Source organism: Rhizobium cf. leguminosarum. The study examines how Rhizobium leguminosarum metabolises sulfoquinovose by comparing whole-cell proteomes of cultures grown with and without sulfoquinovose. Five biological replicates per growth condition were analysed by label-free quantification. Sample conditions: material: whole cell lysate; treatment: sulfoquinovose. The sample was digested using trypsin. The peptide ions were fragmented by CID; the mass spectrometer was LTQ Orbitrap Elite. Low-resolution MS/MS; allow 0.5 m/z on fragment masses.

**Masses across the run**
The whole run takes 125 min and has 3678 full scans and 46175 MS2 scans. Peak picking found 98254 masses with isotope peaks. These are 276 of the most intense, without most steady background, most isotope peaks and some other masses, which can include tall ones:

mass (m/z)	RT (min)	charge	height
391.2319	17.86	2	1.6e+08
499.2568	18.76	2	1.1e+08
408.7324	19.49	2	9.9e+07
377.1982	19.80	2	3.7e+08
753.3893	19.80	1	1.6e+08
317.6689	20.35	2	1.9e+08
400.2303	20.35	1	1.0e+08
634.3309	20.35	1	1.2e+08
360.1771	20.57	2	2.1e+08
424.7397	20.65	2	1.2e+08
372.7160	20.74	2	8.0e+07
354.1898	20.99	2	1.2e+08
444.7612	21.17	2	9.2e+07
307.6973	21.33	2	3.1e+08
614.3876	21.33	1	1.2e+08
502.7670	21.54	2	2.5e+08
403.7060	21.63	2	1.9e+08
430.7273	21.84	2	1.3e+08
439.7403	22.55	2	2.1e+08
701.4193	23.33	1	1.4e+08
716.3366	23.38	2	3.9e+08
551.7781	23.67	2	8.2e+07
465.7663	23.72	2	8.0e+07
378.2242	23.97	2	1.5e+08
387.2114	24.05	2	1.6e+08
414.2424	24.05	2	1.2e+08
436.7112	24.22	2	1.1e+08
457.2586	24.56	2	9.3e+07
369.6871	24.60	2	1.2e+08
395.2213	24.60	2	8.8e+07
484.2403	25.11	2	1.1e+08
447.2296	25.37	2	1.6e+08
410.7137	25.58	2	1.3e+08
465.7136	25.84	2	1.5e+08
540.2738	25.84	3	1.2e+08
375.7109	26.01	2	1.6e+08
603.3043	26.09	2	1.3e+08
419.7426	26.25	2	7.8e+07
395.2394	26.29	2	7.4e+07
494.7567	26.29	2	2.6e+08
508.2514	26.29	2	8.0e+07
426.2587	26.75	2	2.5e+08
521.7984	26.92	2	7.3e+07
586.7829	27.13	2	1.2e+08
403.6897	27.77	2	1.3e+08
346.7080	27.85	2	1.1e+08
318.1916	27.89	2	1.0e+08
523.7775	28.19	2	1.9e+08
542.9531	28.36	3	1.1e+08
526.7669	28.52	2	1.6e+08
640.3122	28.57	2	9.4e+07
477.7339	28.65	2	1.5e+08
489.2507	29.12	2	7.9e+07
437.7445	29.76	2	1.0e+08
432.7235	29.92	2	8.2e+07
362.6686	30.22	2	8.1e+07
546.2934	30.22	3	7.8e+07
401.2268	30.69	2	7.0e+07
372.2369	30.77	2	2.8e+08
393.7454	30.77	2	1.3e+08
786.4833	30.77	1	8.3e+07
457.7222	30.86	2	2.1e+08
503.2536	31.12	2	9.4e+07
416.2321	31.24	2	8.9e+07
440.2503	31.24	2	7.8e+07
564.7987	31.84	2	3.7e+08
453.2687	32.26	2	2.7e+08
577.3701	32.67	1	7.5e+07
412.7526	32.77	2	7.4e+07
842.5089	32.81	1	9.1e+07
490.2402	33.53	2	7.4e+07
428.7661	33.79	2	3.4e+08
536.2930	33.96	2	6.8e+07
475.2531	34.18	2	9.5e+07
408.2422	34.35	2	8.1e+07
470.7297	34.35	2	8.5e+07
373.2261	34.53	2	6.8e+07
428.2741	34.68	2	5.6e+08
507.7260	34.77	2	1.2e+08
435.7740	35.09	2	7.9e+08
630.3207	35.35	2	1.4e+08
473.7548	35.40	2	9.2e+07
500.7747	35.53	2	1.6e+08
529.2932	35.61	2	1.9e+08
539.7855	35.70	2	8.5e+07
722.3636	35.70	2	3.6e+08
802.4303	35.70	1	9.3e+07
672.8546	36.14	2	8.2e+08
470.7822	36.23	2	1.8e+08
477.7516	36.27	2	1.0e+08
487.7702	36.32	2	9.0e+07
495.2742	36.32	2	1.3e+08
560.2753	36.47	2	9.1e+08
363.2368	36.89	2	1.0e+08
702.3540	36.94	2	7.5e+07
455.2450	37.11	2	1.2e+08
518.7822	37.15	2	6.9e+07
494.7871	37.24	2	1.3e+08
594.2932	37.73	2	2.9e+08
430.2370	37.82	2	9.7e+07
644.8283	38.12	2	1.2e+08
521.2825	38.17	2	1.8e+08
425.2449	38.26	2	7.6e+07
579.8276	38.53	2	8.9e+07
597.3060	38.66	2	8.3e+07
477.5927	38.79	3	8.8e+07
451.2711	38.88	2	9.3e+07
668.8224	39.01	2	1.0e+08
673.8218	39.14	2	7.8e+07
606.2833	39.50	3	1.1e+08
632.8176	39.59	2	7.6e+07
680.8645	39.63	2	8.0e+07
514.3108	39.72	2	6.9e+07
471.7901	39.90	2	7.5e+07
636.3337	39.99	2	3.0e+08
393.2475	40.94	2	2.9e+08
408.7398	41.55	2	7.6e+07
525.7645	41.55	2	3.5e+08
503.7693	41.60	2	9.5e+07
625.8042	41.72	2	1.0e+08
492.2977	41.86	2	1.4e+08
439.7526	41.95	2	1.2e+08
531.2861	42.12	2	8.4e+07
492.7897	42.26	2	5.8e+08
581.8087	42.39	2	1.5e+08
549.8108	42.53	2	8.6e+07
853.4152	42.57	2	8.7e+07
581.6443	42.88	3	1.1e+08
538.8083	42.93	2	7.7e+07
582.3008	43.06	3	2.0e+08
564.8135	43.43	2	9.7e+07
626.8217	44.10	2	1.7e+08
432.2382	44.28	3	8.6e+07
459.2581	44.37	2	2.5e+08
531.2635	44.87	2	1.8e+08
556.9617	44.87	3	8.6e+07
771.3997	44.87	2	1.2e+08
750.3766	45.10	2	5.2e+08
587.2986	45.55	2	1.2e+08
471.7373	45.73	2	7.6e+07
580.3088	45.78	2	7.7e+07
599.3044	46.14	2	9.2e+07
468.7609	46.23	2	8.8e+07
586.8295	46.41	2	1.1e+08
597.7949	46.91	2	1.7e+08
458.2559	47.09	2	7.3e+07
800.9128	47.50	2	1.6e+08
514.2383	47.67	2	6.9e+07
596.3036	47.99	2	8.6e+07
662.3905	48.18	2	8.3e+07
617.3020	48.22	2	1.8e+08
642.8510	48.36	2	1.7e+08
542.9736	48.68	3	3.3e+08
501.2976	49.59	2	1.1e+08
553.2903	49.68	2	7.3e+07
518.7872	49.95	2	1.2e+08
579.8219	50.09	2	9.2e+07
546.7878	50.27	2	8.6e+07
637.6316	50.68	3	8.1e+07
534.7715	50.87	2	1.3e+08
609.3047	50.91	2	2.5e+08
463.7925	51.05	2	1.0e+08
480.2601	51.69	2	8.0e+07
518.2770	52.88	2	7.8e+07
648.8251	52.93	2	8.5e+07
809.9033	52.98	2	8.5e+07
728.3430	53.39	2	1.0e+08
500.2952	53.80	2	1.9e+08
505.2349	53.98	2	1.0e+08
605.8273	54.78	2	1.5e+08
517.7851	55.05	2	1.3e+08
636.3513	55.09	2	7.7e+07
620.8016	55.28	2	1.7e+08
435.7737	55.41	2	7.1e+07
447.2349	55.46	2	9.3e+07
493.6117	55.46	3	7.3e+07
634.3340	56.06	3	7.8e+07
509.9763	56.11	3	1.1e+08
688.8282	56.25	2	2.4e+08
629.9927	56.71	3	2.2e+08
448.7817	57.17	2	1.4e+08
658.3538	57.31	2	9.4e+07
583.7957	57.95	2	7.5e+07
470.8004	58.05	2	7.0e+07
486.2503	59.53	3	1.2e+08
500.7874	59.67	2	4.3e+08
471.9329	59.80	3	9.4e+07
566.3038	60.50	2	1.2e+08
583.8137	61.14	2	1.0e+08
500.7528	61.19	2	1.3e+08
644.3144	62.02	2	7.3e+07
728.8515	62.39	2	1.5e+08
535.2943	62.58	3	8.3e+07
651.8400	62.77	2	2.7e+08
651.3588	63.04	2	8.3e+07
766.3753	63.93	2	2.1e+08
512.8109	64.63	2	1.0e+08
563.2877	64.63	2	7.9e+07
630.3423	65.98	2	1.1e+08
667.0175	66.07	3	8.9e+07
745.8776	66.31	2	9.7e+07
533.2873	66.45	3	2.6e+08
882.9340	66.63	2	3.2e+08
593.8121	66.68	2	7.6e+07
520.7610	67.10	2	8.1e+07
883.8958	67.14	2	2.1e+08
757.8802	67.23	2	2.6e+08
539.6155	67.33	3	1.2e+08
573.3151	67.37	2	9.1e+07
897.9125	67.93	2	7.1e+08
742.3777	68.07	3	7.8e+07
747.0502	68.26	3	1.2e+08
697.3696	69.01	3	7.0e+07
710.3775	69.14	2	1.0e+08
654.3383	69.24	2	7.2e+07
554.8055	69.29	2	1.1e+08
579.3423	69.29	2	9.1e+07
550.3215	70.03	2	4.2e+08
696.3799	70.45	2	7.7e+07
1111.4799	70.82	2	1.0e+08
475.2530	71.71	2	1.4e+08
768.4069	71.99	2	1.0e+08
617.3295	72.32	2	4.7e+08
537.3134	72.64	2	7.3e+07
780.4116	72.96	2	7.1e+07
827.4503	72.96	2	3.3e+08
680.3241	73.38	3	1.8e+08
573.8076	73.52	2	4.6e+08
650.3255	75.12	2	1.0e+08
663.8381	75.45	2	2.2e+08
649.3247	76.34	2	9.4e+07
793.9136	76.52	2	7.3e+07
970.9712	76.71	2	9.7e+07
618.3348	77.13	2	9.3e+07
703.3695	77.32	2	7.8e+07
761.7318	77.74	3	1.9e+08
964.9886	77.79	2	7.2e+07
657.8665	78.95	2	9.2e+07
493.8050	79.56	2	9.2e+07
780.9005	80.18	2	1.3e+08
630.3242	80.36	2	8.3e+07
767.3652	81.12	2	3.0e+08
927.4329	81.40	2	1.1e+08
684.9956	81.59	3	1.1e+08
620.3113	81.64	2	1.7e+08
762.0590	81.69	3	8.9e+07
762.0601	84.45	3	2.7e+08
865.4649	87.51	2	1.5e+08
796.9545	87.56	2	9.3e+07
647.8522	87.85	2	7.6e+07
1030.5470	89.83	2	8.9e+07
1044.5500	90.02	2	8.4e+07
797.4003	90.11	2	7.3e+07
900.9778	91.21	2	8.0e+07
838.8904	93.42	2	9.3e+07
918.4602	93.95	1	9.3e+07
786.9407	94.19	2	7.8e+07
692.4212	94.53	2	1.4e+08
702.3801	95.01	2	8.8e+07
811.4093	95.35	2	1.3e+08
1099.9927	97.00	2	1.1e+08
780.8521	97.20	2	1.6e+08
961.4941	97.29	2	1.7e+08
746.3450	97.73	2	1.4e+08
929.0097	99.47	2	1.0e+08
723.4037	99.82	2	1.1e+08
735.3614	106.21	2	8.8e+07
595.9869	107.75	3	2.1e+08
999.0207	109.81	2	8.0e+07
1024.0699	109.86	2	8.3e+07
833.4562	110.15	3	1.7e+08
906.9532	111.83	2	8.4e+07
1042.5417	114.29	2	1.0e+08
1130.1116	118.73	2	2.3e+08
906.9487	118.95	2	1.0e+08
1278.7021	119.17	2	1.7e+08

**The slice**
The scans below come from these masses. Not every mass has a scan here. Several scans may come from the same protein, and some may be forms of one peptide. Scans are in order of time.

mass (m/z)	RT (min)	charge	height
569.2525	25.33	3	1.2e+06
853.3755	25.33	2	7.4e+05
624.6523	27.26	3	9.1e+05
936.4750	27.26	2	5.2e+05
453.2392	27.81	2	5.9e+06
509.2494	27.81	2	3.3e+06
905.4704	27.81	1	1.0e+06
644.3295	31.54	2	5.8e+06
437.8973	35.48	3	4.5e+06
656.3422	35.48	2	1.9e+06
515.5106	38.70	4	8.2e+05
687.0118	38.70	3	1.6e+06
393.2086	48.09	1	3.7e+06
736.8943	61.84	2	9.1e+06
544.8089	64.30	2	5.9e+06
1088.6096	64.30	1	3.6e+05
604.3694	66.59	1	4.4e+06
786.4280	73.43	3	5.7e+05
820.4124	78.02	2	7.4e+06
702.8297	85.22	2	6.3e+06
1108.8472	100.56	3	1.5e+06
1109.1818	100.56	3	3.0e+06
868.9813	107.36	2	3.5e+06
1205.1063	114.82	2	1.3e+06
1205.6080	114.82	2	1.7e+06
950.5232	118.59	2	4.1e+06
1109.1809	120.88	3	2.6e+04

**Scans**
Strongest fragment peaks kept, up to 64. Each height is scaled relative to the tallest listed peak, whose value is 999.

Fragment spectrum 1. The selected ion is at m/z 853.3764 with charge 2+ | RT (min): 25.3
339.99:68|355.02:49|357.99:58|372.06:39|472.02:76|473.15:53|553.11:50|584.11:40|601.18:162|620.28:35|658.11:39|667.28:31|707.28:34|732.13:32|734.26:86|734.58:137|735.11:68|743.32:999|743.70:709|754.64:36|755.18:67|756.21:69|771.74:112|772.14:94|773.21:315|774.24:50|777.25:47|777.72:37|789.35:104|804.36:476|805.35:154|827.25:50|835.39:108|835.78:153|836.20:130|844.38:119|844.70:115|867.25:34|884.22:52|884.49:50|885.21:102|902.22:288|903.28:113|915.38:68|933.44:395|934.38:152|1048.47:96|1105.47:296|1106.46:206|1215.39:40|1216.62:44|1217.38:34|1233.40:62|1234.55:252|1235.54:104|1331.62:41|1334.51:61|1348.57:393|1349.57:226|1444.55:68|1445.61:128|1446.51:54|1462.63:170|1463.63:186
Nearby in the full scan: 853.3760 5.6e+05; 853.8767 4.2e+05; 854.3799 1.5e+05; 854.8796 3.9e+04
Rank 1: YGHNEGDEPSFTQPK (0.99)
Annotation:
* 339.99 = b3-H2O
* 357.99 = b3
* 372.06 = y3
* 472.02 = b4
* 584.11 = b5-NH3
* 601.18 = b5
* 620.28 = y5
* 658.11 = b6
* 707.28 = y6
* 734.26 = y13-H2O(2+)
* 743.32 = y13(2+)
* 755.18 = b7-H2O
* 756.21 = b7-NH3
* 772.14 = y14(2+)
* 773.21 = b7
* 774.24 = b7+i
* 804.36 = y7
* 805.35 = y7+i
* 844.38 = precursor-H2O(2+)
* 884.22 = b8-H2O
* 885.21 = b8-NH3
* 902.22 = b8
* 903.28 = b8+i
* 915.38 = y8-H2O
* 933.44 = y8
* 934.38 = y8+i
* 1048.47 = y9
* 1105.47 = y10
* 1106.46 = y10+i
* 1215.39 = b11-H2O
* 1233.40 = b11
* 1234.55 = y11
* 1235.54 = y11+i
* 1331.62 = y12-NH3
* 1334.51 = b12
* 1348.57 = y12
* 1349.57 = y12+i
* 1444.55 = b13-H2O
* 1445.61 = b13-NH3
* 1446.51 = b13-NH3+i
* 1462.63 = b13
* 1463.63 = b13+i

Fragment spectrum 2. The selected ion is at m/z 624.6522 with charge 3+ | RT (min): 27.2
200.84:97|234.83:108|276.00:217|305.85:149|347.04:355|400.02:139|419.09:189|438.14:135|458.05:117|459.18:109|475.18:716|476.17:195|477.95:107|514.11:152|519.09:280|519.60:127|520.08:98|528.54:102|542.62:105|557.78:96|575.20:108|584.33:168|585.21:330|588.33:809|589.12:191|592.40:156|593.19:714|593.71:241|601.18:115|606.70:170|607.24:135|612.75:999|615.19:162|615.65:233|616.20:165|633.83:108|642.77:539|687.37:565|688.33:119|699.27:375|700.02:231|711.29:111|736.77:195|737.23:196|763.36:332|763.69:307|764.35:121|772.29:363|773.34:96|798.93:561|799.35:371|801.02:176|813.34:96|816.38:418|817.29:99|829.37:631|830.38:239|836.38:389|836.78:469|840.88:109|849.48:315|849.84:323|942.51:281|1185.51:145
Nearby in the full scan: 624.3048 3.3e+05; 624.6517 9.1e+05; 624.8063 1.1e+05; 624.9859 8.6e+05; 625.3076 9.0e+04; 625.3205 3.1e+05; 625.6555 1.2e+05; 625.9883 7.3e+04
Rank 1: AEAQGKPADSTEVLQATR (0.99)
Annotation:
* 276.00 = y2
* 347.04 = y3
* 400.02 = b4
* 475.18 = y4
* 476.17 = y4+i
* 584.33 = b12-H2O(2+)
* 585.21 = b6
* 588.33 = y5
* 593.19 = b12(2+)
* 601.18 = y17(3+)
* 633.83 = b13-H2O(2+)
* 642.77 = b13(2+)
* 687.37 = y6
* 688.33 = y6+i
* 699.27 = b14(2+)
* 736.77 = y14(2+)
* 763.36 = b15(2+)
* 798.93 = b16(2+)
* 801.02 = y15(2+)
* 816.38 = y7
* 817.29 = y7+i
* 836.78 = y16(2+)
* 849.84 = b17(2+)
* 1185.51 = b12

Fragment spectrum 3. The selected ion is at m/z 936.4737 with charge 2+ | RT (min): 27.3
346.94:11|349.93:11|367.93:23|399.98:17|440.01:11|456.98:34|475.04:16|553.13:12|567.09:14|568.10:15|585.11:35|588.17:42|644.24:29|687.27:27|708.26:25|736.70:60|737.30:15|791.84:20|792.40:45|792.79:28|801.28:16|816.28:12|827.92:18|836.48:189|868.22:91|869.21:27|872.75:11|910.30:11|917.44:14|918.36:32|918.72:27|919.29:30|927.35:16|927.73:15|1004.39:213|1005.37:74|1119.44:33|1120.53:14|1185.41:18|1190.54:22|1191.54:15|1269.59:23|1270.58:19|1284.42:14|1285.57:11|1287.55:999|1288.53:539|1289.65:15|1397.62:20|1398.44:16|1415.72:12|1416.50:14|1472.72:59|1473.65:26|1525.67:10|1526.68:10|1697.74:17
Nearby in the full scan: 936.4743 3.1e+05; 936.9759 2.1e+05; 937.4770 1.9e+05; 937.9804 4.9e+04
Same neutral mass as scan 2, in a different charge state and at about the same time. The peaks in common include scan 2's b6, y5, y6, y14(2+) and y16(2+).
Rank 1: AEAQGKPADSTEVLQATR (0.99)
Annotation:
* 456.98 = b5
* 585.11 = b6
* 588.17 = y5
* 644.24 = y12(2+)
* 687.27 = y6
* 708.26 = y13(2+)
* 736.70 = y14(2+)
* 791.84 = y15-H2O(2+)
* 836.48 = y16(2+)
* 868.22 = b9
* 869.21 = b9+i
* 1004.39 = y9
* 1005.37 = y9+i
* 1119.44 = y10
* 1120.53 = y10+i
* 1190.54 = y11
* 1191.54 = y11+i
* 1269.59 = y12-H2O
* 1287.55 = y12
* 1288.53 = y12+i
* 1472.72 = y14
* 1473.65 = y14+i

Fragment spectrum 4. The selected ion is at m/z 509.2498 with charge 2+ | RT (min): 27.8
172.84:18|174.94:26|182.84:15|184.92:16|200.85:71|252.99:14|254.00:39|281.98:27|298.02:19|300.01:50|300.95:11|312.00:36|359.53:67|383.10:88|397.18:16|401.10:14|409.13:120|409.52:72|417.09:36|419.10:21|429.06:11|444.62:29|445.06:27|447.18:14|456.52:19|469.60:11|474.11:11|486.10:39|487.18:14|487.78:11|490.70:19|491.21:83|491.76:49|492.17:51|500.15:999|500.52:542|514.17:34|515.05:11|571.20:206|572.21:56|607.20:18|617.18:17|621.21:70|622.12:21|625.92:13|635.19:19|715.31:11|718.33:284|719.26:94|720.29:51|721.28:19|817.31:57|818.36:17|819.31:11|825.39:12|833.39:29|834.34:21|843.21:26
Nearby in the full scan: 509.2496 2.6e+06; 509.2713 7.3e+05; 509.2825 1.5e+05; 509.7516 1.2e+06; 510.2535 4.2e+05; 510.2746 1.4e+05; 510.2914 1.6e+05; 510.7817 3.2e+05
Rank 1: EAVFGMAHR (0.99)
Annotation:
* 174.94 = y1
* 200.85 = b2
* 281.98 = b3-H2O
* 300.01 = b3
* 312.00 = y2
* 359.53 = y6(2+)
* 383.10 = y3
* 409.13 = y7(2+)
* 419.10 = a4
* 444.62 = y8(2+)
* 486.10 = b5-H2O
* 487.18 = b5-H2O+i
* 500.15 = precursor-H2O(2+)
* 514.17 = y4
* 515.05 = y4+i
* 571.20 = y5
* 572.21 = y5+i
* 718.33 = y6
* 719.26 = y6+i
* 817.31 = y7
* 818.36 = y7+i
* 843.21 = b8

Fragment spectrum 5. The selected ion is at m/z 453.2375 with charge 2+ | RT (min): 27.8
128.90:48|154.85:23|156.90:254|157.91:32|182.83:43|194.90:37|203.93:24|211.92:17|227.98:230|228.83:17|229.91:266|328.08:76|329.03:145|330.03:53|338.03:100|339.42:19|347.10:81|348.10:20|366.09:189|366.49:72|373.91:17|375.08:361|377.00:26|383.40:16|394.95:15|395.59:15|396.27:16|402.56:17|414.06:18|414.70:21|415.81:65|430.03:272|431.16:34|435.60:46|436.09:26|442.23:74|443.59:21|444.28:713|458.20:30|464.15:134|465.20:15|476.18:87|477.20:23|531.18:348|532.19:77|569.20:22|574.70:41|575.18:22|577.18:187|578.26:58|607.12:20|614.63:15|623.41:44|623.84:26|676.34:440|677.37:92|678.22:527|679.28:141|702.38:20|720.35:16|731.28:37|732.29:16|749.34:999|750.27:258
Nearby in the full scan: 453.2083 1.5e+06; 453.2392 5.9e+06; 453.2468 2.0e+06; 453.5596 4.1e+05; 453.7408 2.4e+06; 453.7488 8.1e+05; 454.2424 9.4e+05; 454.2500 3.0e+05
Rank 1: GVAFTPEGK (0.85)
Annotation:
* 156.90 = b2
* 203.93 = y2
* 227.98 = b3
* 347.10 = a4
* 366.09 = y7-H2O(2+)
* 375.08 = b4
* 430.03 = y4
* 431.16 = y4+i
* 444.28 = precursor-H2O(2+)
* 458.20 = b5-H2O
* 476.18 = b5
* 477.20 = b5+i
* 531.18 = y5
* 532.19 = y5+i
* 678.22 = y6
* 679.28 = y6+i
* 702.38 = b7
* 749.34 = y7
* 750.27 = y7+i

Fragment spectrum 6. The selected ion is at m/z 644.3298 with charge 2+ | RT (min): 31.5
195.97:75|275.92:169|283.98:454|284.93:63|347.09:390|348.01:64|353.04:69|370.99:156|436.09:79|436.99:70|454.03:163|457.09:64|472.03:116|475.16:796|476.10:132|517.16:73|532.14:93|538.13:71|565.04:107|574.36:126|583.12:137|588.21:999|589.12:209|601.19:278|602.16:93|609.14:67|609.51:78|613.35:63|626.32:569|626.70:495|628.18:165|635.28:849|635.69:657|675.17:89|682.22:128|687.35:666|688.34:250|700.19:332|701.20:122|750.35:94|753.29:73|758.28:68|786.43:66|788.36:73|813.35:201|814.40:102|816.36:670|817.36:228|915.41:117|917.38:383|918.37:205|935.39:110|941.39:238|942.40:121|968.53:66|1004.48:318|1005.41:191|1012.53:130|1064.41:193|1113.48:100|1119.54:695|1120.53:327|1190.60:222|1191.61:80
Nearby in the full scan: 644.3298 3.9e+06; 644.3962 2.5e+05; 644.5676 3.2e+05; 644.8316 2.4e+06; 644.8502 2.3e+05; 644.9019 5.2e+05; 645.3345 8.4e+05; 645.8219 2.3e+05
Against scan 3, this peptide measures about 584.29 Da lighter. The peaks in common include scan 3's y5, y6, y9, y10 and y11. Moved by the same mass: that scan's b9 to 283.98 (b3 here).
Rank 1: PADSTEVLQATR (0.99)
Annotation:
* 283.98 = b3
* 347.09 = y3
* 353.04 = b4-H2O
* 370.99 = b4
* 454.03 = b5-H2O
* 457.09 = y4-H2O
* 472.03 = b5
* 475.16 = y4
* 476.10 = y4+i
* 583.12 = b6-H2O
* 588.21 = y5
* 589.12 = y5+i
* 601.19 = b6
* 602.16 = b6+i
* 635.28 = precursor-H2O(2+)
* 682.22 = b7-H2O
* 687.35 = y6
* 688.34 = y6+i
* 700.19 = b7
* 701.20 = b7+i
* 813.35 = b8
* 814.40 = b8+i
* 816.36 = y7
* 817.36 = y7+i
* 917.38 = y8
* 918.37 = y8+i
* 941.39 = b9
* 942.40 = b9+i
* 1004.48 = y9
* 1005.41 = y9+i
* 1012.53 = b10
* 1113.48 = b11
* 1119.54 = y10
* 1120.53 = y10+i
* 1190.60 = y11
* 1191.61 = y11+i

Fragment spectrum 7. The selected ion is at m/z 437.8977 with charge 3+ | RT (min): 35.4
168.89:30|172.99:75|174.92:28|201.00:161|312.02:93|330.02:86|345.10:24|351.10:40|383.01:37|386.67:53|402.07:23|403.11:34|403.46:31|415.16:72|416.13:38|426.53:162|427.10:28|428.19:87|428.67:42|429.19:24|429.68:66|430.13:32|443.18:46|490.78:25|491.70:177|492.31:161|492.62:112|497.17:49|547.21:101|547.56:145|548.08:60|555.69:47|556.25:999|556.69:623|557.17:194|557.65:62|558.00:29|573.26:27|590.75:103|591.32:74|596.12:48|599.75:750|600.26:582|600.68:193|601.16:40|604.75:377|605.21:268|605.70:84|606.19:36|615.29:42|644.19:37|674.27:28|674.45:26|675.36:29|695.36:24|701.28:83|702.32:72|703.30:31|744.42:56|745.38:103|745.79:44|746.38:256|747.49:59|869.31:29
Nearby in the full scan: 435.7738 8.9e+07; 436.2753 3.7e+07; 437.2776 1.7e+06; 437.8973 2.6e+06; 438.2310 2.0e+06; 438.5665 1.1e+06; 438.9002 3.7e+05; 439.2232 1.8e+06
Rank 1: LSEIPAGFNAHR (0.99)
Annotation:
* 172.99 = a2
* 174.92 = y1
* 201.00 = b2
* 312.02 = y2
* 330.02 = b3
* 351.10 = y6(2+)
* 383.01 = y3
* 386.67 = y7(2+)
* 443.18 = b4
* 491.70 = y9(2+) or b10-H2O(2+)
* 497.17 = y4
* 547.21 = y10-H2O(2+)
* 556.25 = y10(2+)
* 590.75 = y11-H2O(2+)
* 599.75 = y11(2+)
* 644.19 = y5
* 701.28 = y6
* 869.31 = y8

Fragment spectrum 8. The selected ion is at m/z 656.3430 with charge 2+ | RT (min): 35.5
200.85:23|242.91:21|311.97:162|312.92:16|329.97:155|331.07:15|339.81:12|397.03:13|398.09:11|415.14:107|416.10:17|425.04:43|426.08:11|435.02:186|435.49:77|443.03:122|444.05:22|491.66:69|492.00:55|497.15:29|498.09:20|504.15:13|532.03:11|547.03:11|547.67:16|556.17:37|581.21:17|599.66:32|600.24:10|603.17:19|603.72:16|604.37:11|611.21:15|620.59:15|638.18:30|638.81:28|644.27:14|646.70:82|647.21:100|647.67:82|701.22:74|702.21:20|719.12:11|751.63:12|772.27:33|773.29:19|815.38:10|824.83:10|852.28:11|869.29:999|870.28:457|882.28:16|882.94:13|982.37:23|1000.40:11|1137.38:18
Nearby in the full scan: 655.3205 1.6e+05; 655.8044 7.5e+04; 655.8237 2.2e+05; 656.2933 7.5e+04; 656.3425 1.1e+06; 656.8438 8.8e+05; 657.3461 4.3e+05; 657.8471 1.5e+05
Same neutral mass as scan 7, at another charge and at about the same time. The peaks in common include scan 7's b2, b3, b4, y4, y6, y8, y10(2+) and y11(2+).
Rank 1: LSEIPAGFNAHR (0.99)
Annotation:
* 200.85 = b2
* 311.97 = b3-H2O or y2
* 329.97 = b3
* 415.14 = a4
* 425.04 = b4-H2O
* 426.08 = b4-H2O+i
* 435.02 = y8(2+)
* 443.03 = b4
* 444.05 = b4+i
* 491.66 = y9(2+)
* 497.15 = y4
* 556.17 = y10(2+)
* 599.66 = y11(2+)
* 611.21 = b6
* 647.21 = precursor-H2O(2+)
* 701.22 = y6
* 702.21 = y6+i
* 772.27 = y7
* 773.29 = y7+i
* 869.29 = y8
* 870.28 = y8+i
* 1000.40 = b10

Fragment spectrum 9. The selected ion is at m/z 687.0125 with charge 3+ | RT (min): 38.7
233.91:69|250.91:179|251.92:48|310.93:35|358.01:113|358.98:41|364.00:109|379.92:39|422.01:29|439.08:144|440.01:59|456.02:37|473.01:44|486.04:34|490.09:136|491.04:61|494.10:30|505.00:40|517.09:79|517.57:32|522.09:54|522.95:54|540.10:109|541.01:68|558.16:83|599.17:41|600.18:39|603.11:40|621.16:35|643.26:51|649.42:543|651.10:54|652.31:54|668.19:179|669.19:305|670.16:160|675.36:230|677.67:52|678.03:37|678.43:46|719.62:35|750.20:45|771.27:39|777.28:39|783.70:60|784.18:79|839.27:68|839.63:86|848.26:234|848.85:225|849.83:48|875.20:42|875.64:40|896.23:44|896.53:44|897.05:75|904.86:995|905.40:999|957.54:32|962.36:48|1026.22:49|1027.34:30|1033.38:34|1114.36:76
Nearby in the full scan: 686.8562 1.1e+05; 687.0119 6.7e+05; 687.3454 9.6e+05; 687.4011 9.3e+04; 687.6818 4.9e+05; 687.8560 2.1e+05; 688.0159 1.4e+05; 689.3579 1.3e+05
Rank 1: LHLEQEFEAGQQYKPNK (0.99)
Annotation:
* 250.91 = b2
* 358.01 = y3
* 364.00 = b3
* 486.04 = y4
* 540.10 = b9-H2O(2+)
* 603.11 = b5-H2O
* 621.16 = b5
* 649.42 = y5 or y16(3+)
* 719.62 = y12(2+)
* 750.20 = b6
* 777.28 = y6
* 783.70 = y13(2+)
* 839.63 = y14-H2O(2+) or y14-NH3(2+)
* 848.26 = y14(2+)
* 904.86 = y15(2+)
* 905.40 = y7
* 962.36 = y8
* 1026.22 = b8
* 1027.34 = b8+i
* 1033.38 = y9

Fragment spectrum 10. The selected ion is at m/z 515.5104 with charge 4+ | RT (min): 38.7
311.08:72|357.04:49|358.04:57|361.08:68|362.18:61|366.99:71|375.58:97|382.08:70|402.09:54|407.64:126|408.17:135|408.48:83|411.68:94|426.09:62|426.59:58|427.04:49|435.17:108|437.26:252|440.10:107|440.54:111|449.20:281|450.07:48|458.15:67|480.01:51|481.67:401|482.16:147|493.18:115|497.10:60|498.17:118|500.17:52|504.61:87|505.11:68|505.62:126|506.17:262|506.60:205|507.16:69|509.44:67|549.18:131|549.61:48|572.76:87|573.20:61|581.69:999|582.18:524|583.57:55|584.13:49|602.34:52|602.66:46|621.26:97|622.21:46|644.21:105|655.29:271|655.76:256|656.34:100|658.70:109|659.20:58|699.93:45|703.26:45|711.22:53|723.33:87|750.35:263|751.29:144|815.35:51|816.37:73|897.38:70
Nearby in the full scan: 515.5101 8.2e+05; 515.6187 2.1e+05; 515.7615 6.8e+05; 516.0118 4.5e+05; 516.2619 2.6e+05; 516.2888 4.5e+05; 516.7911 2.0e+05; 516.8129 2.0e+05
Rank 1: LHLEQEFEAGQQYKPNK (0.90)
Annotation:
* 449.20 = b7(2+)
* 481.67 = y8(2+)
* 493.18 = b4
* 549.18 = b9(2+)
* 581.69 = y10(2+)
* 621.26 = b5
* 622.21 = b5+i
* 655.29 = y11(2+)
* 750.35 = b6
* 751.29 = b6+i
* 897.38 = b7

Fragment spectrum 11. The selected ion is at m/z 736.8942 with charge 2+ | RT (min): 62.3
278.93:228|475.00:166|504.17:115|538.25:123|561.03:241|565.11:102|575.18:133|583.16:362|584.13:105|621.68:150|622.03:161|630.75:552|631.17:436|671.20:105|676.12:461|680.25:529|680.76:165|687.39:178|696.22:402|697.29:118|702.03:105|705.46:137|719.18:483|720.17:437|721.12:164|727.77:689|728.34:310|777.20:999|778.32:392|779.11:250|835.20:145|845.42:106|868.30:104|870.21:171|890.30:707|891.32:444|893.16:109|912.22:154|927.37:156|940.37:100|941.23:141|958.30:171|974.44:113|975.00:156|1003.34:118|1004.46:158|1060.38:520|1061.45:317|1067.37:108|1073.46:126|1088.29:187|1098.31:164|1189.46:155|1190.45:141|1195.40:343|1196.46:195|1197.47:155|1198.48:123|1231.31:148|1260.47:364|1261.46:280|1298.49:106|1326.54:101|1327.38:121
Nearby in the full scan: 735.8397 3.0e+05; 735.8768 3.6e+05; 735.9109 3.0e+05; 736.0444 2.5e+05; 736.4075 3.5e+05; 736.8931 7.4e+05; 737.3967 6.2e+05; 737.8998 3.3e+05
Rank 1: LVAEGLLTDGEVEK (0.99)
Annotation:
* 504.17 = y4
* 561.03 = y5
* 565.11 = b6-H2O
* 583.16 = b6
* 584.13 = b6+i
* 630.75 = y12(2+)
* 676.12 = y6
* 680.25 = y13(2+)
* 696.22 = b7
* 697.29 = b7+i
* 727.77 = precursor-H2O(2+)
* 777.20 = y7
* 778.32 = y7+i
* 890.30 = y8
* 891.32 = y8+i
* 912.22 = b9
* 1003.34 = y9
* 1060.38 = y10
* 1061.45 = y10+i
* 1098.31 = b11
* 1189.46 = y11
* 1190.45 = y11+i
* 1260.47 = y12
* 1261.46 = y12+i
* 1298.49 = a13
* 1326.54 = b13

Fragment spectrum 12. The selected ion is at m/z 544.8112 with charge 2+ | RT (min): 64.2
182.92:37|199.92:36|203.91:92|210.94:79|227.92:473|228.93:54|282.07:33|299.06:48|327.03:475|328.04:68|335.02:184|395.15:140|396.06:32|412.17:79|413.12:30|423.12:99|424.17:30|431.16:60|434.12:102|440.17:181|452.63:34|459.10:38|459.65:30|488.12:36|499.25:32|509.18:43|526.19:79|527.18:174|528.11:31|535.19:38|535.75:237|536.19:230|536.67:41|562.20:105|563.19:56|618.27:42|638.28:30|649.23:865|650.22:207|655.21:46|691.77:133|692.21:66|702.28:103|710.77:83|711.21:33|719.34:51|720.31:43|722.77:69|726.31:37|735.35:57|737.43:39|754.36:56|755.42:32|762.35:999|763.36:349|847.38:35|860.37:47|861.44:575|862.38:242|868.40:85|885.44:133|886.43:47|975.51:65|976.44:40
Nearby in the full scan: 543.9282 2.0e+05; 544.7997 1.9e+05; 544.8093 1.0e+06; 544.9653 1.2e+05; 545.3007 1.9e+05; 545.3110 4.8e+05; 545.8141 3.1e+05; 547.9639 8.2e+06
Rank 1: LNVLSQVMGK (0.99)
Annotation:
* 203.91 = y2
* 210.94 = b2-NH3
* 227.92 = b2
* 299.06 = a3
* 327.03 = b3
* 335.02 = y3
* 412.17 = a4
* 423.12 = b4-NH3
* 424.17 = b4-NH3+i
* 431.16 = y8(2+)
* 434.12 = y4
* 440.17 = b4
* 488.12 = y9(2+)
* 499.25 = a5
* 509.18 = b5-H2O
* 527.18 = b5
* 528.11 = b5+i
* 535.75 = precursor-H2O(2+)
* 562.20 = y5
* 638.28 = b6-NH3
* 649.23 = y6
* 650.22 = y6+i
* 655.21 = b6
* 726.31 = a7
* 754.36 = b7
* 755.42 = b7+i
* 762.35 = y7
* 763.36 = y7+i
* 861.44 = y8
* 862.38 = y8+i
* 868.40 = b8-NH3
* 885.44 = b8
* 886.43 = b8+i
* 975.51 = y9
* 976.44 = y9+i

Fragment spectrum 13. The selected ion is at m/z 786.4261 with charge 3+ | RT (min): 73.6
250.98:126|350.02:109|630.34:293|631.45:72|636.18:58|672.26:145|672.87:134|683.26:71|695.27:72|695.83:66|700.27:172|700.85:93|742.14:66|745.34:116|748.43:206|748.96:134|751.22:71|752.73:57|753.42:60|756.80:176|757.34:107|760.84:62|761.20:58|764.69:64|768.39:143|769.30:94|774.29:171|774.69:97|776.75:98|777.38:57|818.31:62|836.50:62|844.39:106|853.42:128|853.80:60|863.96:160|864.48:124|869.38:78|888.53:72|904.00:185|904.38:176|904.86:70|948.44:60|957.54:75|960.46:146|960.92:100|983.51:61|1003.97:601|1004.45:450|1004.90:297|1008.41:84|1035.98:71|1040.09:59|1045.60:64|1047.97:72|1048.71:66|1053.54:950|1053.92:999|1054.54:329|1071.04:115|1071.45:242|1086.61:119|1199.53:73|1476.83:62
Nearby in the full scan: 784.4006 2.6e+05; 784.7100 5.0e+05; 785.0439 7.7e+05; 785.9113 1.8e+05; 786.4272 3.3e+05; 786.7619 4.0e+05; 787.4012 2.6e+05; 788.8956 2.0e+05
Rank 1: IHVSLTANPSHLEIVDPVVMGK isolated at M+1 (0.99)
Annotation:
* 250.98 = b2
* 350.02 = b3
* 630.34 = y6
* 631.45 = y6+i
* 700.27 = b13(2+)
* 745.34 = y7
* 756.80 = b14(2+)
* 760.84 = y14(2+)
* 836.50 = b8
* 844.39 = y8
* 853.42 = y16(2+)
* 863.96 = b16(2+)
* 957.54 = y9
* 960.46 = y18(2+)
* 1003.97 = y19(2+)
* 1053.92 = y20(2+)
* 1086.61 = y10
* 1199.53 = y11

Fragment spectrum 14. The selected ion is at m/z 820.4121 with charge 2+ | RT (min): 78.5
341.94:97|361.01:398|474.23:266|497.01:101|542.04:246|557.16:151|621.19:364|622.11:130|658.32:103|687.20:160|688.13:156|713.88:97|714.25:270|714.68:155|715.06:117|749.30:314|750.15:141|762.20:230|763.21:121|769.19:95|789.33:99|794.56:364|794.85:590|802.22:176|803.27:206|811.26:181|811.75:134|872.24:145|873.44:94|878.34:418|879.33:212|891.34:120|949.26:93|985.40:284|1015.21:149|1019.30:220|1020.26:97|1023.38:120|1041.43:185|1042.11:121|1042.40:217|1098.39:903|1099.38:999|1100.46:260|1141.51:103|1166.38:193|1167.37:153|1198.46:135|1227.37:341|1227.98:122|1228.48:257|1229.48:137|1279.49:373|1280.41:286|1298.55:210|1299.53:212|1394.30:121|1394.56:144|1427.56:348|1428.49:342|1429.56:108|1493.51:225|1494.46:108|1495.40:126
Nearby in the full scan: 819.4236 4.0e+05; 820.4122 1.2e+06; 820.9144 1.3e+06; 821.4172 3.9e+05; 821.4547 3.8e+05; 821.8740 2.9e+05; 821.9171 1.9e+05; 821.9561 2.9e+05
Rank 1: LVEAEGYEQFLDVK (0.99)
Annotation:
* 341.94 = b3
* 361.01 = y3
* 474.23 = y4
* 542.04 = b5
* 621.19 = y5
* 622.11 = y5+i
* 714.25 = y12(2+)
* 749.30 = y6
* 750.15 = y6+i
* 762.20 = b7
* 763.21 = b7+i
* 811.26 = precursor-H2O(2+)
* 878.34 = y7
* 879.33 = y7+i
* 891.34 = b8
* 1019.30 = b9
* 1020.26 = b9+i
* 1023.38 = y8-H2O
* 1041.43 = y8
* 1098.39 = y9
* 1166.38 = b10
* 1167.37 = b10+i
* 1227.37 = y10
* 1279.49 = b11
* 1280.41 = b11+i
* 1298.55 = y11
* 1299.53 = y11+i
* 1394.56 = b12
* 1427.56 = y12
* 1428.49 = y12+i
* 1493.51 = b13
* 1494.46 = b13+i

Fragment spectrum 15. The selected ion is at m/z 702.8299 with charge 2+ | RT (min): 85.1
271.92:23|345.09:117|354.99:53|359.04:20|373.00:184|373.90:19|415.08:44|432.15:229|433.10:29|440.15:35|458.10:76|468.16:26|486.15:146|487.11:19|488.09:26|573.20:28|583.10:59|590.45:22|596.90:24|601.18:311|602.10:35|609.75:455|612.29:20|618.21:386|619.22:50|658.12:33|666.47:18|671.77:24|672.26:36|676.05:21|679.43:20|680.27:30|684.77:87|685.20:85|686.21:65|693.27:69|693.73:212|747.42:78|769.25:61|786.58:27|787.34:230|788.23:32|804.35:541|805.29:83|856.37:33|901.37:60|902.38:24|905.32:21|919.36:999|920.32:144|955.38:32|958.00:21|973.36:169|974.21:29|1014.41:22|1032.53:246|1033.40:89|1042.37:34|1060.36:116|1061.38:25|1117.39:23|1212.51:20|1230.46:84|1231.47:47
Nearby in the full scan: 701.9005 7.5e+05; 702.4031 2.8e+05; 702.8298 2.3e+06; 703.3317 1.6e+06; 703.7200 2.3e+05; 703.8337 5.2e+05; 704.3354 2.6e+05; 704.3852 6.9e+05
Rank 1: ADWLDGEWSGLR (0.99)
Annotation:
* 345.09 = a3 or y3
* 354.99 = b3-H2O
* 373.00 = b3
* 373.90 = b3+i
* 415.08 = y4-NH3
* 432.15 = y4
* 433.10 = y4+i
* 458.10 = a4
* 468.16 = b4-H2O
* 486.15 = b4
* 487.11 = b4+i
* 573.20 = a5
* 583.10 = b5-H2O
* 601.18 = b5
* 602.10 = b5+i
* 609.75 = y10(2+)
* 618.21 = y5
* 619.22 = y5+i
* 658.12 = b6
* 693.73 = precursor-H2O(2+)
* 747.42 = y6
* 769.25 = b7-H2O
* 787.34 = b7 or y7-NH3
* 804.35 = y7
* 805.29 = y7+i
* 901.37 = y8-H2O
* 919.36 = y8
* 920.32 = y8+i
* 955.38 = b8-H2O
* 973.36 = b8
* 974.21 = b8+i
* 1014.41 = y9-H2O
* 1032.53 = y9
* 1033.40 = y9+i
* 1042.37 = b9-H2O
* 1060.36 = b9
* 1061.38 = b9+i
* 1117.39 = b10
* 1212.51 = b11-H2O
* 1230.46 = b11
* 1231.47 = b11+i

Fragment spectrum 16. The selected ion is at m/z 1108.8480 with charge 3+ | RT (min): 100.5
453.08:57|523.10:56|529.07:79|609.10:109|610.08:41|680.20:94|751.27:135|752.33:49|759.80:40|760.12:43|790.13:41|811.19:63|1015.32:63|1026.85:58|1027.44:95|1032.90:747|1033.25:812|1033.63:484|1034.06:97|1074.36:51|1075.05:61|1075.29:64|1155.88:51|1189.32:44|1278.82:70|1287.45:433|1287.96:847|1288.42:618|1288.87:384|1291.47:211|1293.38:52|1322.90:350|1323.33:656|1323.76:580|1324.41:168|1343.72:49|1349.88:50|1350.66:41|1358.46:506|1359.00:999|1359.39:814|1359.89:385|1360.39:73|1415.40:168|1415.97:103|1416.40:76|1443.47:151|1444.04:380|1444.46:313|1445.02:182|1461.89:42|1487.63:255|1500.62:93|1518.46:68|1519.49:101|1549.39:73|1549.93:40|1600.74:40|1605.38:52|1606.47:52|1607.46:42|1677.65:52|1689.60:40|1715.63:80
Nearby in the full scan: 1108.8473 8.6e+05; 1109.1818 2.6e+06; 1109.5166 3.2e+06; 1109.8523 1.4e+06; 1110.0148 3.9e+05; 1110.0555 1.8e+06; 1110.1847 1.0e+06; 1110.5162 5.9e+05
Rank 1: LDPLGIAAPVDDYHELSPENYGFTAADYDR (0.99)
Annotation:
* 453.08 = y3
* 609.10 = b6
* 610.08 = b6+i
* 680.20 = b7
* 751.27 = b8
* 752.33 = b8+i
* 760.12 = y13(2+)
* 811.19 = y7
* 1015.32 = y9
* 1033.25 = y28(3+)
* 1155.88 = b21(2+)
* 1287.96 = y22(2+)
* 1323.33 = y23(2+)
* 1343.72 = b25(2+)
* 1359.00 = y24(2+)
* 1415.40 = y25(2+)
* 1444.04 = y26(2+)
* 1500.62 = y13-H2O or y27(2+)

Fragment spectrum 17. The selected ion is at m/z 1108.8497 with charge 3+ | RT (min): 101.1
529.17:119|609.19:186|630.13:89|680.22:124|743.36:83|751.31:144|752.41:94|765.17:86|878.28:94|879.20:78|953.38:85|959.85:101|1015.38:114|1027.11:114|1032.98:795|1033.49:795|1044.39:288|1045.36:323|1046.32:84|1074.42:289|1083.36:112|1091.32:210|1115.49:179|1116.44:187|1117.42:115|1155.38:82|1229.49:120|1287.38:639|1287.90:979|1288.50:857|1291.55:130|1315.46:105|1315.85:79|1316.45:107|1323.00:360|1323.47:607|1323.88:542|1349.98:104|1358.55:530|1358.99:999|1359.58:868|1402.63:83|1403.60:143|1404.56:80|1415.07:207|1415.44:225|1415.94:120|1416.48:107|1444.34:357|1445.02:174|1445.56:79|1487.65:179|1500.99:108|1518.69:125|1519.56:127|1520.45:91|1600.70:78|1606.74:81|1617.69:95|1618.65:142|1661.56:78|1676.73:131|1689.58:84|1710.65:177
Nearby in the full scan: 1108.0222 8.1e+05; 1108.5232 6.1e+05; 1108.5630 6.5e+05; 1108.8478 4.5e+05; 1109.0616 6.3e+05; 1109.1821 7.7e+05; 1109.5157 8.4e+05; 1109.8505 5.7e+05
The same precursor as scan 16. Shared peaks include that scan's b7, b8, y9, y22(2+), y23(2+), y24(2+), y25(2+) and y28(3+).
Rank 1: LDPLGIAAPVDDYHELSPENYGFTAADYDR (0.90)
Annotation:
* 609.19 = b6
* 680.22 = b7
* 751.31 = b8
* 1015.38 = y9
* 1032.98 = y28(3+)
* 1074.42 = y18(2+) or b20(2+)
* 1155.38 = b21(2+)
* 1287.90 = y22(2+)
* 1323.47 = y23(2+)
* 1358.99 = y24(2+)
* 1403.60 = y12-H2O
* 1415.44 = y25(2+)
* 1518.69 = y13
* 1519.56 = y13+i
* 1606.74 = b15

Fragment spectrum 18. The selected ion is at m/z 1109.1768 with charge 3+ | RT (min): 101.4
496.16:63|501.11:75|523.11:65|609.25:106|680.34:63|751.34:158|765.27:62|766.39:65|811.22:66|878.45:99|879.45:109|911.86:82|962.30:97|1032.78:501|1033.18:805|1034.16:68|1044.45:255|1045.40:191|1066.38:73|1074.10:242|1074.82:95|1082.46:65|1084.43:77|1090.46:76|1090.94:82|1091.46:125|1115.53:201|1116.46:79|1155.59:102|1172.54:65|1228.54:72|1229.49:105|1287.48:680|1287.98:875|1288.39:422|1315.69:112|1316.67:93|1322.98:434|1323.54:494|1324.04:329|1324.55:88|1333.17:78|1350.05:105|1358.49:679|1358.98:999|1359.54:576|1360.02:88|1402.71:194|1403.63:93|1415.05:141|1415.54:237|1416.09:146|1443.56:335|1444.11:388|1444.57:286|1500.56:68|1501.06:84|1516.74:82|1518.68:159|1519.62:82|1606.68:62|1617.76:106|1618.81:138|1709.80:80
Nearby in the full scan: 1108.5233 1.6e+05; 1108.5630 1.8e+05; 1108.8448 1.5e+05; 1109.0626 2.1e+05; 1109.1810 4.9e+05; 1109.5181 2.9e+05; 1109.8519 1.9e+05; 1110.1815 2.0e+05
Rank 1: LDPLGIAAPVDDYHELSPEN[+0.9840]YGFTAADYDR (0.45); alternatively LDPLGIAAPVDDYHELSPENYGFTAADYDR isolated at M+1 (0.15)
Either deamidation, or the instrument picked a heavier isotope.
Annotation (top candidate):
* 496.16 = b5
* 609.25 = b6
* 680.34 = b7
* 751.34 = b8
* 811.22 = y7
* 1033.18 = y28(3+)
* 1044.45 = b11-H2O
* 1045.40 = b11-H2O+i
* 1074.82 = b20(2+) or y18(2+)
* 1287.98 = y22(2+)
* 1323.54 = y23(2+)
* 1350.05 = y24-H2O(2+)
* 1358.98 = y24(2+)
* 1415.54 = y25(2+)
* 1444.11 = y26(2+)
* 1501.06 = y27(2+)
* 1518.68 = b28(2+)

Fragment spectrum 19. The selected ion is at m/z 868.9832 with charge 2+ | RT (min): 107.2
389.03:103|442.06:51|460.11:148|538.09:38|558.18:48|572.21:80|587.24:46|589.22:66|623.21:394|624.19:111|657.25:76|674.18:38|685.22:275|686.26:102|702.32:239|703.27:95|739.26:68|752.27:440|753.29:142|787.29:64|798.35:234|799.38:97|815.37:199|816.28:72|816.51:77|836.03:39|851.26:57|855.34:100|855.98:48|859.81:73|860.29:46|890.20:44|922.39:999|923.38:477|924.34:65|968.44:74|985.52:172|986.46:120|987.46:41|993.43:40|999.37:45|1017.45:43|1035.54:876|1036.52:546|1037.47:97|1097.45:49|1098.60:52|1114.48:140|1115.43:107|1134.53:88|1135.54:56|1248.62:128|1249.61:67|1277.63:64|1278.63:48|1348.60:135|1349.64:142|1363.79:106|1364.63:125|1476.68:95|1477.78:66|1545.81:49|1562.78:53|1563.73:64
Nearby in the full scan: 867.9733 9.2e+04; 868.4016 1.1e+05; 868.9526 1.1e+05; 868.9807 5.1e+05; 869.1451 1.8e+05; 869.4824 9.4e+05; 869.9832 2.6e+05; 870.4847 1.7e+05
Rank 1: IFIDNVLGLEYATIR (0.99)
Annotation:
* 389.03 = y3
* 460.11 = y4
* 623.21 = y5
* 624.19 = y5+i
* 685.22 = b6-NH3
* 686.26 = b6-NH3+i
* 702.32 = b6
* 703.27 = b6+i
* 752.27 = y6
* 753.29 = y6+i
* 787.29 = a7
* 798.35 = b7-NH3
* 799.38 = b7-NH3+i
* 815.37 = b7
* 816.28 = b7+i
* 855.34 = b8-NH3
* 859.81 = precursor-H2O(2+)
* 922.39 = y8
* 923.38 = y8+i
* 968.44 = b9-NH3
* 985.52 = b9
* 986.46 = b9+i
* 1017.45 = y9-H2O
* 1035.54 = y9
* 1036.52 = y9+i
* 1097.45 = b10-NH3
* 1114.48 = b10
* 1115.43 = b10+i
* 1134.53 = y10
* 1135.54 = y10+i
* 1248.62 = y11
* 1277.63 = b11
* 1278.63 = b11+i
* 1348.60 = b12
* 1349.64 = b12+i
* 1363.79 = y12
* 1476.68 = y13
* 1477.78 = y13+i
* 1545.81 = b14-NH3
* 1562.78 = b14
* 1563.73 = b14+i

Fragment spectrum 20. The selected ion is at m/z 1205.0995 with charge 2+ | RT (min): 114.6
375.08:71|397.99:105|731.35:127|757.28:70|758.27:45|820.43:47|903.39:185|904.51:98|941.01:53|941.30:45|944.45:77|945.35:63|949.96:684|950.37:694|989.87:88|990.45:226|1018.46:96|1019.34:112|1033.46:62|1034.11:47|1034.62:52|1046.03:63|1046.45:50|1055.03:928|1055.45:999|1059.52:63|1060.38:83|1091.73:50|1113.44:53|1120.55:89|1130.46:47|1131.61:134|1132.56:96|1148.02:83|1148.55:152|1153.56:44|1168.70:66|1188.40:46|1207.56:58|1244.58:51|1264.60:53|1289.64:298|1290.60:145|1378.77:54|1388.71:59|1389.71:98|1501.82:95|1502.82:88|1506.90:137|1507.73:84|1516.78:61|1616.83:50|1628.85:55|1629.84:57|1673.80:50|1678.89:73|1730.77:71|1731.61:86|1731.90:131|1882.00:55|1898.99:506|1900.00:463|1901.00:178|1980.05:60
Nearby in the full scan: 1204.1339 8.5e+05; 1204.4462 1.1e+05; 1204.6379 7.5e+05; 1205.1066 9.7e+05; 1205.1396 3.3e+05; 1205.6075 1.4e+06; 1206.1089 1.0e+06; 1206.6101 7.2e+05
Rank 1: NWPIPAGGDLVSALDGDWGIVEK (0.45); alternatively NWPLPAGGDLVSALDGDWGIVEK (0.45)
The I/L forms fit the peaks equally well.
Annotation (top candidate):
* 375.08 = y3
* 397.99 = b3
* 731.35 = y6
* 903.39 = y8
* 904.51 = y8+i
* 941.01 = y19-H2O(2+)
* 950.37 = y19(2+)
* 1018.46 = y9
* 1046.03 = y21-H2O(2+)
* 1055.45 = y21(2+)
* 1120.55 = b11
* 1131.61 = y10
* 1132.56 = y10+i
* 1148.55 = y22(2+)
* 1207.56 = b12
* 1289.64 = y12
* 1290.60 = y12+i
* 1388.71 = y13
* 1501.82 = y14
* 1502.82 = y14+i
* 1506.90 = b15
* 1507.73 = b15+i
* 1616.83 = y15
* 1673.80 = y16
* 1678.89 = b17
* 1730.77 = y17
* 1731.61 = y17+i
* 1882.00 = y19-NH3
* 1898.99 = y19
* 1900.00 = y19+i

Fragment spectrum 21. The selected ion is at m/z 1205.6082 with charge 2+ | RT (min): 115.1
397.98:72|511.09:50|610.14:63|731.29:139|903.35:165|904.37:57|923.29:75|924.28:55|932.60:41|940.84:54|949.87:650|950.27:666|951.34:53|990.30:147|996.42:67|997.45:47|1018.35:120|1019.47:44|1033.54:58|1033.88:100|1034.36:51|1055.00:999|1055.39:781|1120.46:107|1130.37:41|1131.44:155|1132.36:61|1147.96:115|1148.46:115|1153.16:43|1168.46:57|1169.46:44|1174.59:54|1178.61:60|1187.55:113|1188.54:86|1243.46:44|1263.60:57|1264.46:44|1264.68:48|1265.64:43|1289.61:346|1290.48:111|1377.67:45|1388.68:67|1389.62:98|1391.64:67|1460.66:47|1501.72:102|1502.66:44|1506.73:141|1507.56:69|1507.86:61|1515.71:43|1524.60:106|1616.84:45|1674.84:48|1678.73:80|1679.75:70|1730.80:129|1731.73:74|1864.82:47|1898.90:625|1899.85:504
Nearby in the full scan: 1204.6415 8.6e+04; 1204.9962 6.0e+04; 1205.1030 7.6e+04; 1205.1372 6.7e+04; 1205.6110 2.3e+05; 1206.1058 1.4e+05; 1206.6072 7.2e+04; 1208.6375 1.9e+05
Rank 1: NWPIPAGGDLVSALDGDWGIVEK isolated at M+1 (0.50); alternatively NWPLPAGGDLVSALDGDWGIVEK isolated at M+1 (0.50)
The I/L forms fit the peaks equally well.
Annotation (top candidate):
* 397.98 = b3
* 511.09 = b4
* 731.29 = y6
* 903.35 = y8
* 904.37 = y8+i
* 950.27 = y19(2+)
* 1018.35 = y9
* 1019.47 = y9+i
* 1055.00 = y21(2+)
* 1120.46 = b11
* 1131.44 = y10
* 1132.36 = y10+i
* 1147.96 = y22(2+)
* 1289.61 = y12
* 1290.48 = y12+i
* 1388.68 = y13
* 1391.64 = b14
* 1501.72 = y14
* 1502.66 = y14+i
* 1506.73 = b15
* 1507.56 = b15+i
* 1616.84 = y15
* 1678.73 = b17
* 1679.75 = b17+i
* 1730.80 = y17
* 1731.73 = y17+i
* 1864.82 = b18
* 1898.90 = y19
* 1899.85 = y19+i

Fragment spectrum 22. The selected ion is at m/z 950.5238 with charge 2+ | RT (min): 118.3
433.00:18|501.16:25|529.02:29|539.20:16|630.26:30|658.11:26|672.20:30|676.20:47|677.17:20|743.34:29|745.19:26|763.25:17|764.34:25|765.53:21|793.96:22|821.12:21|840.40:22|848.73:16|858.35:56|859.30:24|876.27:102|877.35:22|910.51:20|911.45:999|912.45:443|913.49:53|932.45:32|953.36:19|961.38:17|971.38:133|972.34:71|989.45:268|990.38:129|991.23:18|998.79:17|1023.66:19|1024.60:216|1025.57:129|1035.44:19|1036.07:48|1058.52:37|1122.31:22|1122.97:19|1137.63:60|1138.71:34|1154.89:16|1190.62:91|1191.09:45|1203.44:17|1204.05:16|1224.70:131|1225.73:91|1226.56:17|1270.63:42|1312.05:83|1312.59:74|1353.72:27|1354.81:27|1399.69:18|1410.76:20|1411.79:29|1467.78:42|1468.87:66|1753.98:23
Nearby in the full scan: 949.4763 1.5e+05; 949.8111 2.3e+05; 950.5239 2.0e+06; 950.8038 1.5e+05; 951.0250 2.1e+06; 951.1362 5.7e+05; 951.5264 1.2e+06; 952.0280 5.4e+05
Rank 1: FGLDGGESLIPALEQILK (0.99)
Annotation:
* 501.16 = y4
* 630.26 = y5
* 658.11 = b7-H2O
* 676.20 = b7
* 677.17 = b7+i
* 743.34 = y6
* 745.19 = b8-H2O
* 763.25 = b8
* 858.35 = b9-H2O
* 859.30 = b9-H2O+i
* 876.27 = b9
* 877.35 = b9+i
* 911.45 = y8
* 912.45 = y8+i
* 971.38 = b10-H2O
* 972.34 = b10-H2O+i
* 989.45 = b10
* 990.38 = b10+i
* 1024.60 = y9
* 1025.57 = y9+i
* 1058.52 = a11
* 1137.63 = y10
* 1138.71 = y10+i
* 1224.70 = y11
* 1225.73 = y11+i
* 1270.63 = b13
* 1353.72 = y12
* 1354.81 = y12+i
* 1399.69 = b14
* 1410.76 = y13
* 1467.78 = y14
* 1753.98 = b17

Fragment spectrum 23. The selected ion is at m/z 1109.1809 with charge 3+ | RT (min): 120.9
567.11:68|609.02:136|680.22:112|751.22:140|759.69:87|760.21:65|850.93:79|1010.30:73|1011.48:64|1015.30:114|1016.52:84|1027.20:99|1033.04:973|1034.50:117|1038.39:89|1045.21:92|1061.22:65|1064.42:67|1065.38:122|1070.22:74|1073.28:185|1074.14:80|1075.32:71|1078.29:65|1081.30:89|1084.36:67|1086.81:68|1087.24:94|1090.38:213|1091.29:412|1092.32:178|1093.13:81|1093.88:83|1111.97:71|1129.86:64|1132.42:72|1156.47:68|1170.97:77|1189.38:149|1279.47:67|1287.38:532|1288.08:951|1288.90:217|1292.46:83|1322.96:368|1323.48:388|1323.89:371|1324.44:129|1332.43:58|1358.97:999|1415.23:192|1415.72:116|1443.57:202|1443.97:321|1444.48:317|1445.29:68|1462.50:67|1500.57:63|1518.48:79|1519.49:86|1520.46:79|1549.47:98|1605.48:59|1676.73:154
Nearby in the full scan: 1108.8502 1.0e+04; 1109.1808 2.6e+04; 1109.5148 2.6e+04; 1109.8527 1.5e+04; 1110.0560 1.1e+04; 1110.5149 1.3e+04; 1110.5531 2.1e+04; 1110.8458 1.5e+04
Rank 1: LDPLGIAAPVDDYHELSPENYGFTAADYDR isolated at M+1 (0.85)
Annotation:
* 609.02 = b6
* 680.22 = b7
* 751.22 = b8
* 759.69 = y13(2+)
* 1015.30 = y9
* 1033.04 = y28(3+)
* 1034.50 = a11
* 1189.38 = y20(2+)
* 1287.38 = y22(2+)
* 1292.46 = y11
* 1323.48 = y23(2+)
* 1358.97 = y24(2+)
* 1415.23 = y25(2+)
* 1443.97 = y26(2+)
* 1518.48 = y13
* 1519.49 = y13+i
* 1605.48 = y14

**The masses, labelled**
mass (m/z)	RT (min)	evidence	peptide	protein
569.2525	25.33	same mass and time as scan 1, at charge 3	YGHNEGDEPSFTQPK	2-oxoglutarate dehydrogenase E1 component (A0A7Y2W773)
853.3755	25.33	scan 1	YGHNEGDEPSFTQPK	2-oxoglutarate dehydrogenase E1 component (A0A7Y2W773)
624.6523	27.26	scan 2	AEAQGKPADSTEVLQATR	2-oxoglutarate dehydrogenase E1 component (A0A7Y2W773)
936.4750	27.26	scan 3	AEAQGKPADSTEVLQATR	2-oxoglutarate dehydrogenase E1 component (A0A7Y2W773)
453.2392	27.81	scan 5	GVAFTPEGK	2-oxoglutarate dehydrogenase E1 component (A0A7Y2W773)
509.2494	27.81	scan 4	EAVFGMAHR	2-oxoglutarate dehydrogenase E1 component (A0A7Y2W773)
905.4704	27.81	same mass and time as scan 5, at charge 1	GVAFTPEGK	2-oxoglutarate dehydrogenase E1 component (A0A7Y2W773)
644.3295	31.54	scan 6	PADSTEVLQATR	2-oxoglutarate dehydrogenase E1 component (A0A7Y2W773)
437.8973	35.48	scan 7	LSEIPAGFNAHR	2-oxoglutarate dehydrogenase E1 component (A0A7Y2W773)
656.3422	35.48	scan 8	LSEIPAGFNAHR	2-oxoglutarate dehydrogenase E1 component (A0A7Y2W773)
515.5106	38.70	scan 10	LHLEQEFEAGQQYKPNK	2-oxoglutarate dehydrogenase E1 component (A0A7Y2W773)
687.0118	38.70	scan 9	LHLEQEFEAGQQYKPNK	2-oxoglutarate dehydrogenase E1 component (A0A7Y2W773)
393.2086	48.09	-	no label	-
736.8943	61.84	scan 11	LVAEGLLTDGEVEK	2-oxoglutarate dehydrogenase E1 component (A0A7Y2W773)
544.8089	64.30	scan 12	LNVLSQVMGK	2-oxoglutarate dehydrogenase E1 component (A0A7Y2W773)
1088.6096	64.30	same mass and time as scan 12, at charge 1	LNVLSQVMGK	2-oxoglutarate dehydrogenase E1 component (A0A7Y2W773)
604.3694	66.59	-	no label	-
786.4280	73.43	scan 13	IHVSLTANPSHLEIVDPVVMGK isolated at M+1	2-oxoglutarate dehydrogenase E1 component (A0A7Y2W773)
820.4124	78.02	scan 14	LVEAEGYEQFLDVK	2-oxoglutarate dehydrogenase E1 component (A0A7Y2W773)
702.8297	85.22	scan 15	ADWLDGEWSGLR	2-oxoglutarate dehydrogenase E1 component (A0A7Y2W773)
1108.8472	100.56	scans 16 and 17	LDPLGIAAPVDDYHELSPENYGFTAADYDR	2-oxoglutarate dehydrogenase E1 component (A0A7Y2W773)
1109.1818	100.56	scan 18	LDPLGIAAPVDDYHELSPEN[+0.9840]YGFTAADYDR (only a guess)	2-oxoglutarate dehydrogenase E1 component (A0A7Y2W773), if the peptide is right
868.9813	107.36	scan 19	IFIDNVLGLEYATIR	2-oxoglutarate dehydrogenase E1 component (A0A7Y2W773)
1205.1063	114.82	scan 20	NWPIPAGGDLVSALDGDWGIVEK (I or L uncertain)	2-oxoglutarate dehydrogenase E1 component (A0A7Y2W773)
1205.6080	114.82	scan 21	NWPIPAGGDLVSALDGDWGIVEK isolated at M+1 (I or L uncertain)	2-oxoglutarate dehydrogenase E1 component (A0A7Y2W773)
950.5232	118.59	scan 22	FGLDGGESLIPALEQILK	2-oxoglutarate dehydrogenase E1 component (A0A7Y2W773)
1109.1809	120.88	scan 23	LDPLGIAAPVDDYHELSPENYGFTAADYDR isolated at M+1	2-oxoglutarate dehydrogenase E1 component (A0A7Y2W773)

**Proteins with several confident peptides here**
- Scans 1, 2, 3, 4, 5, 6, 7, 8, 9, 10, 11, 12, 13, 14, 15, 16, 17, 19, 20, 21, 22 and 23: 16 peptides of 2-oxoglutarate dehydrogenase E1 component (HLI17_23075, A0A7Y2W773, Rhizobium laguerreae). These scans cover residues 69-91, 101-118, 140-169, 171-185, 225-233, 240-253, 260-277, 286-294, 297-306, 348-369, 502-516, 535-548, 555-583 and 610-621 of its 994 residues. Scan 18 may belong here too.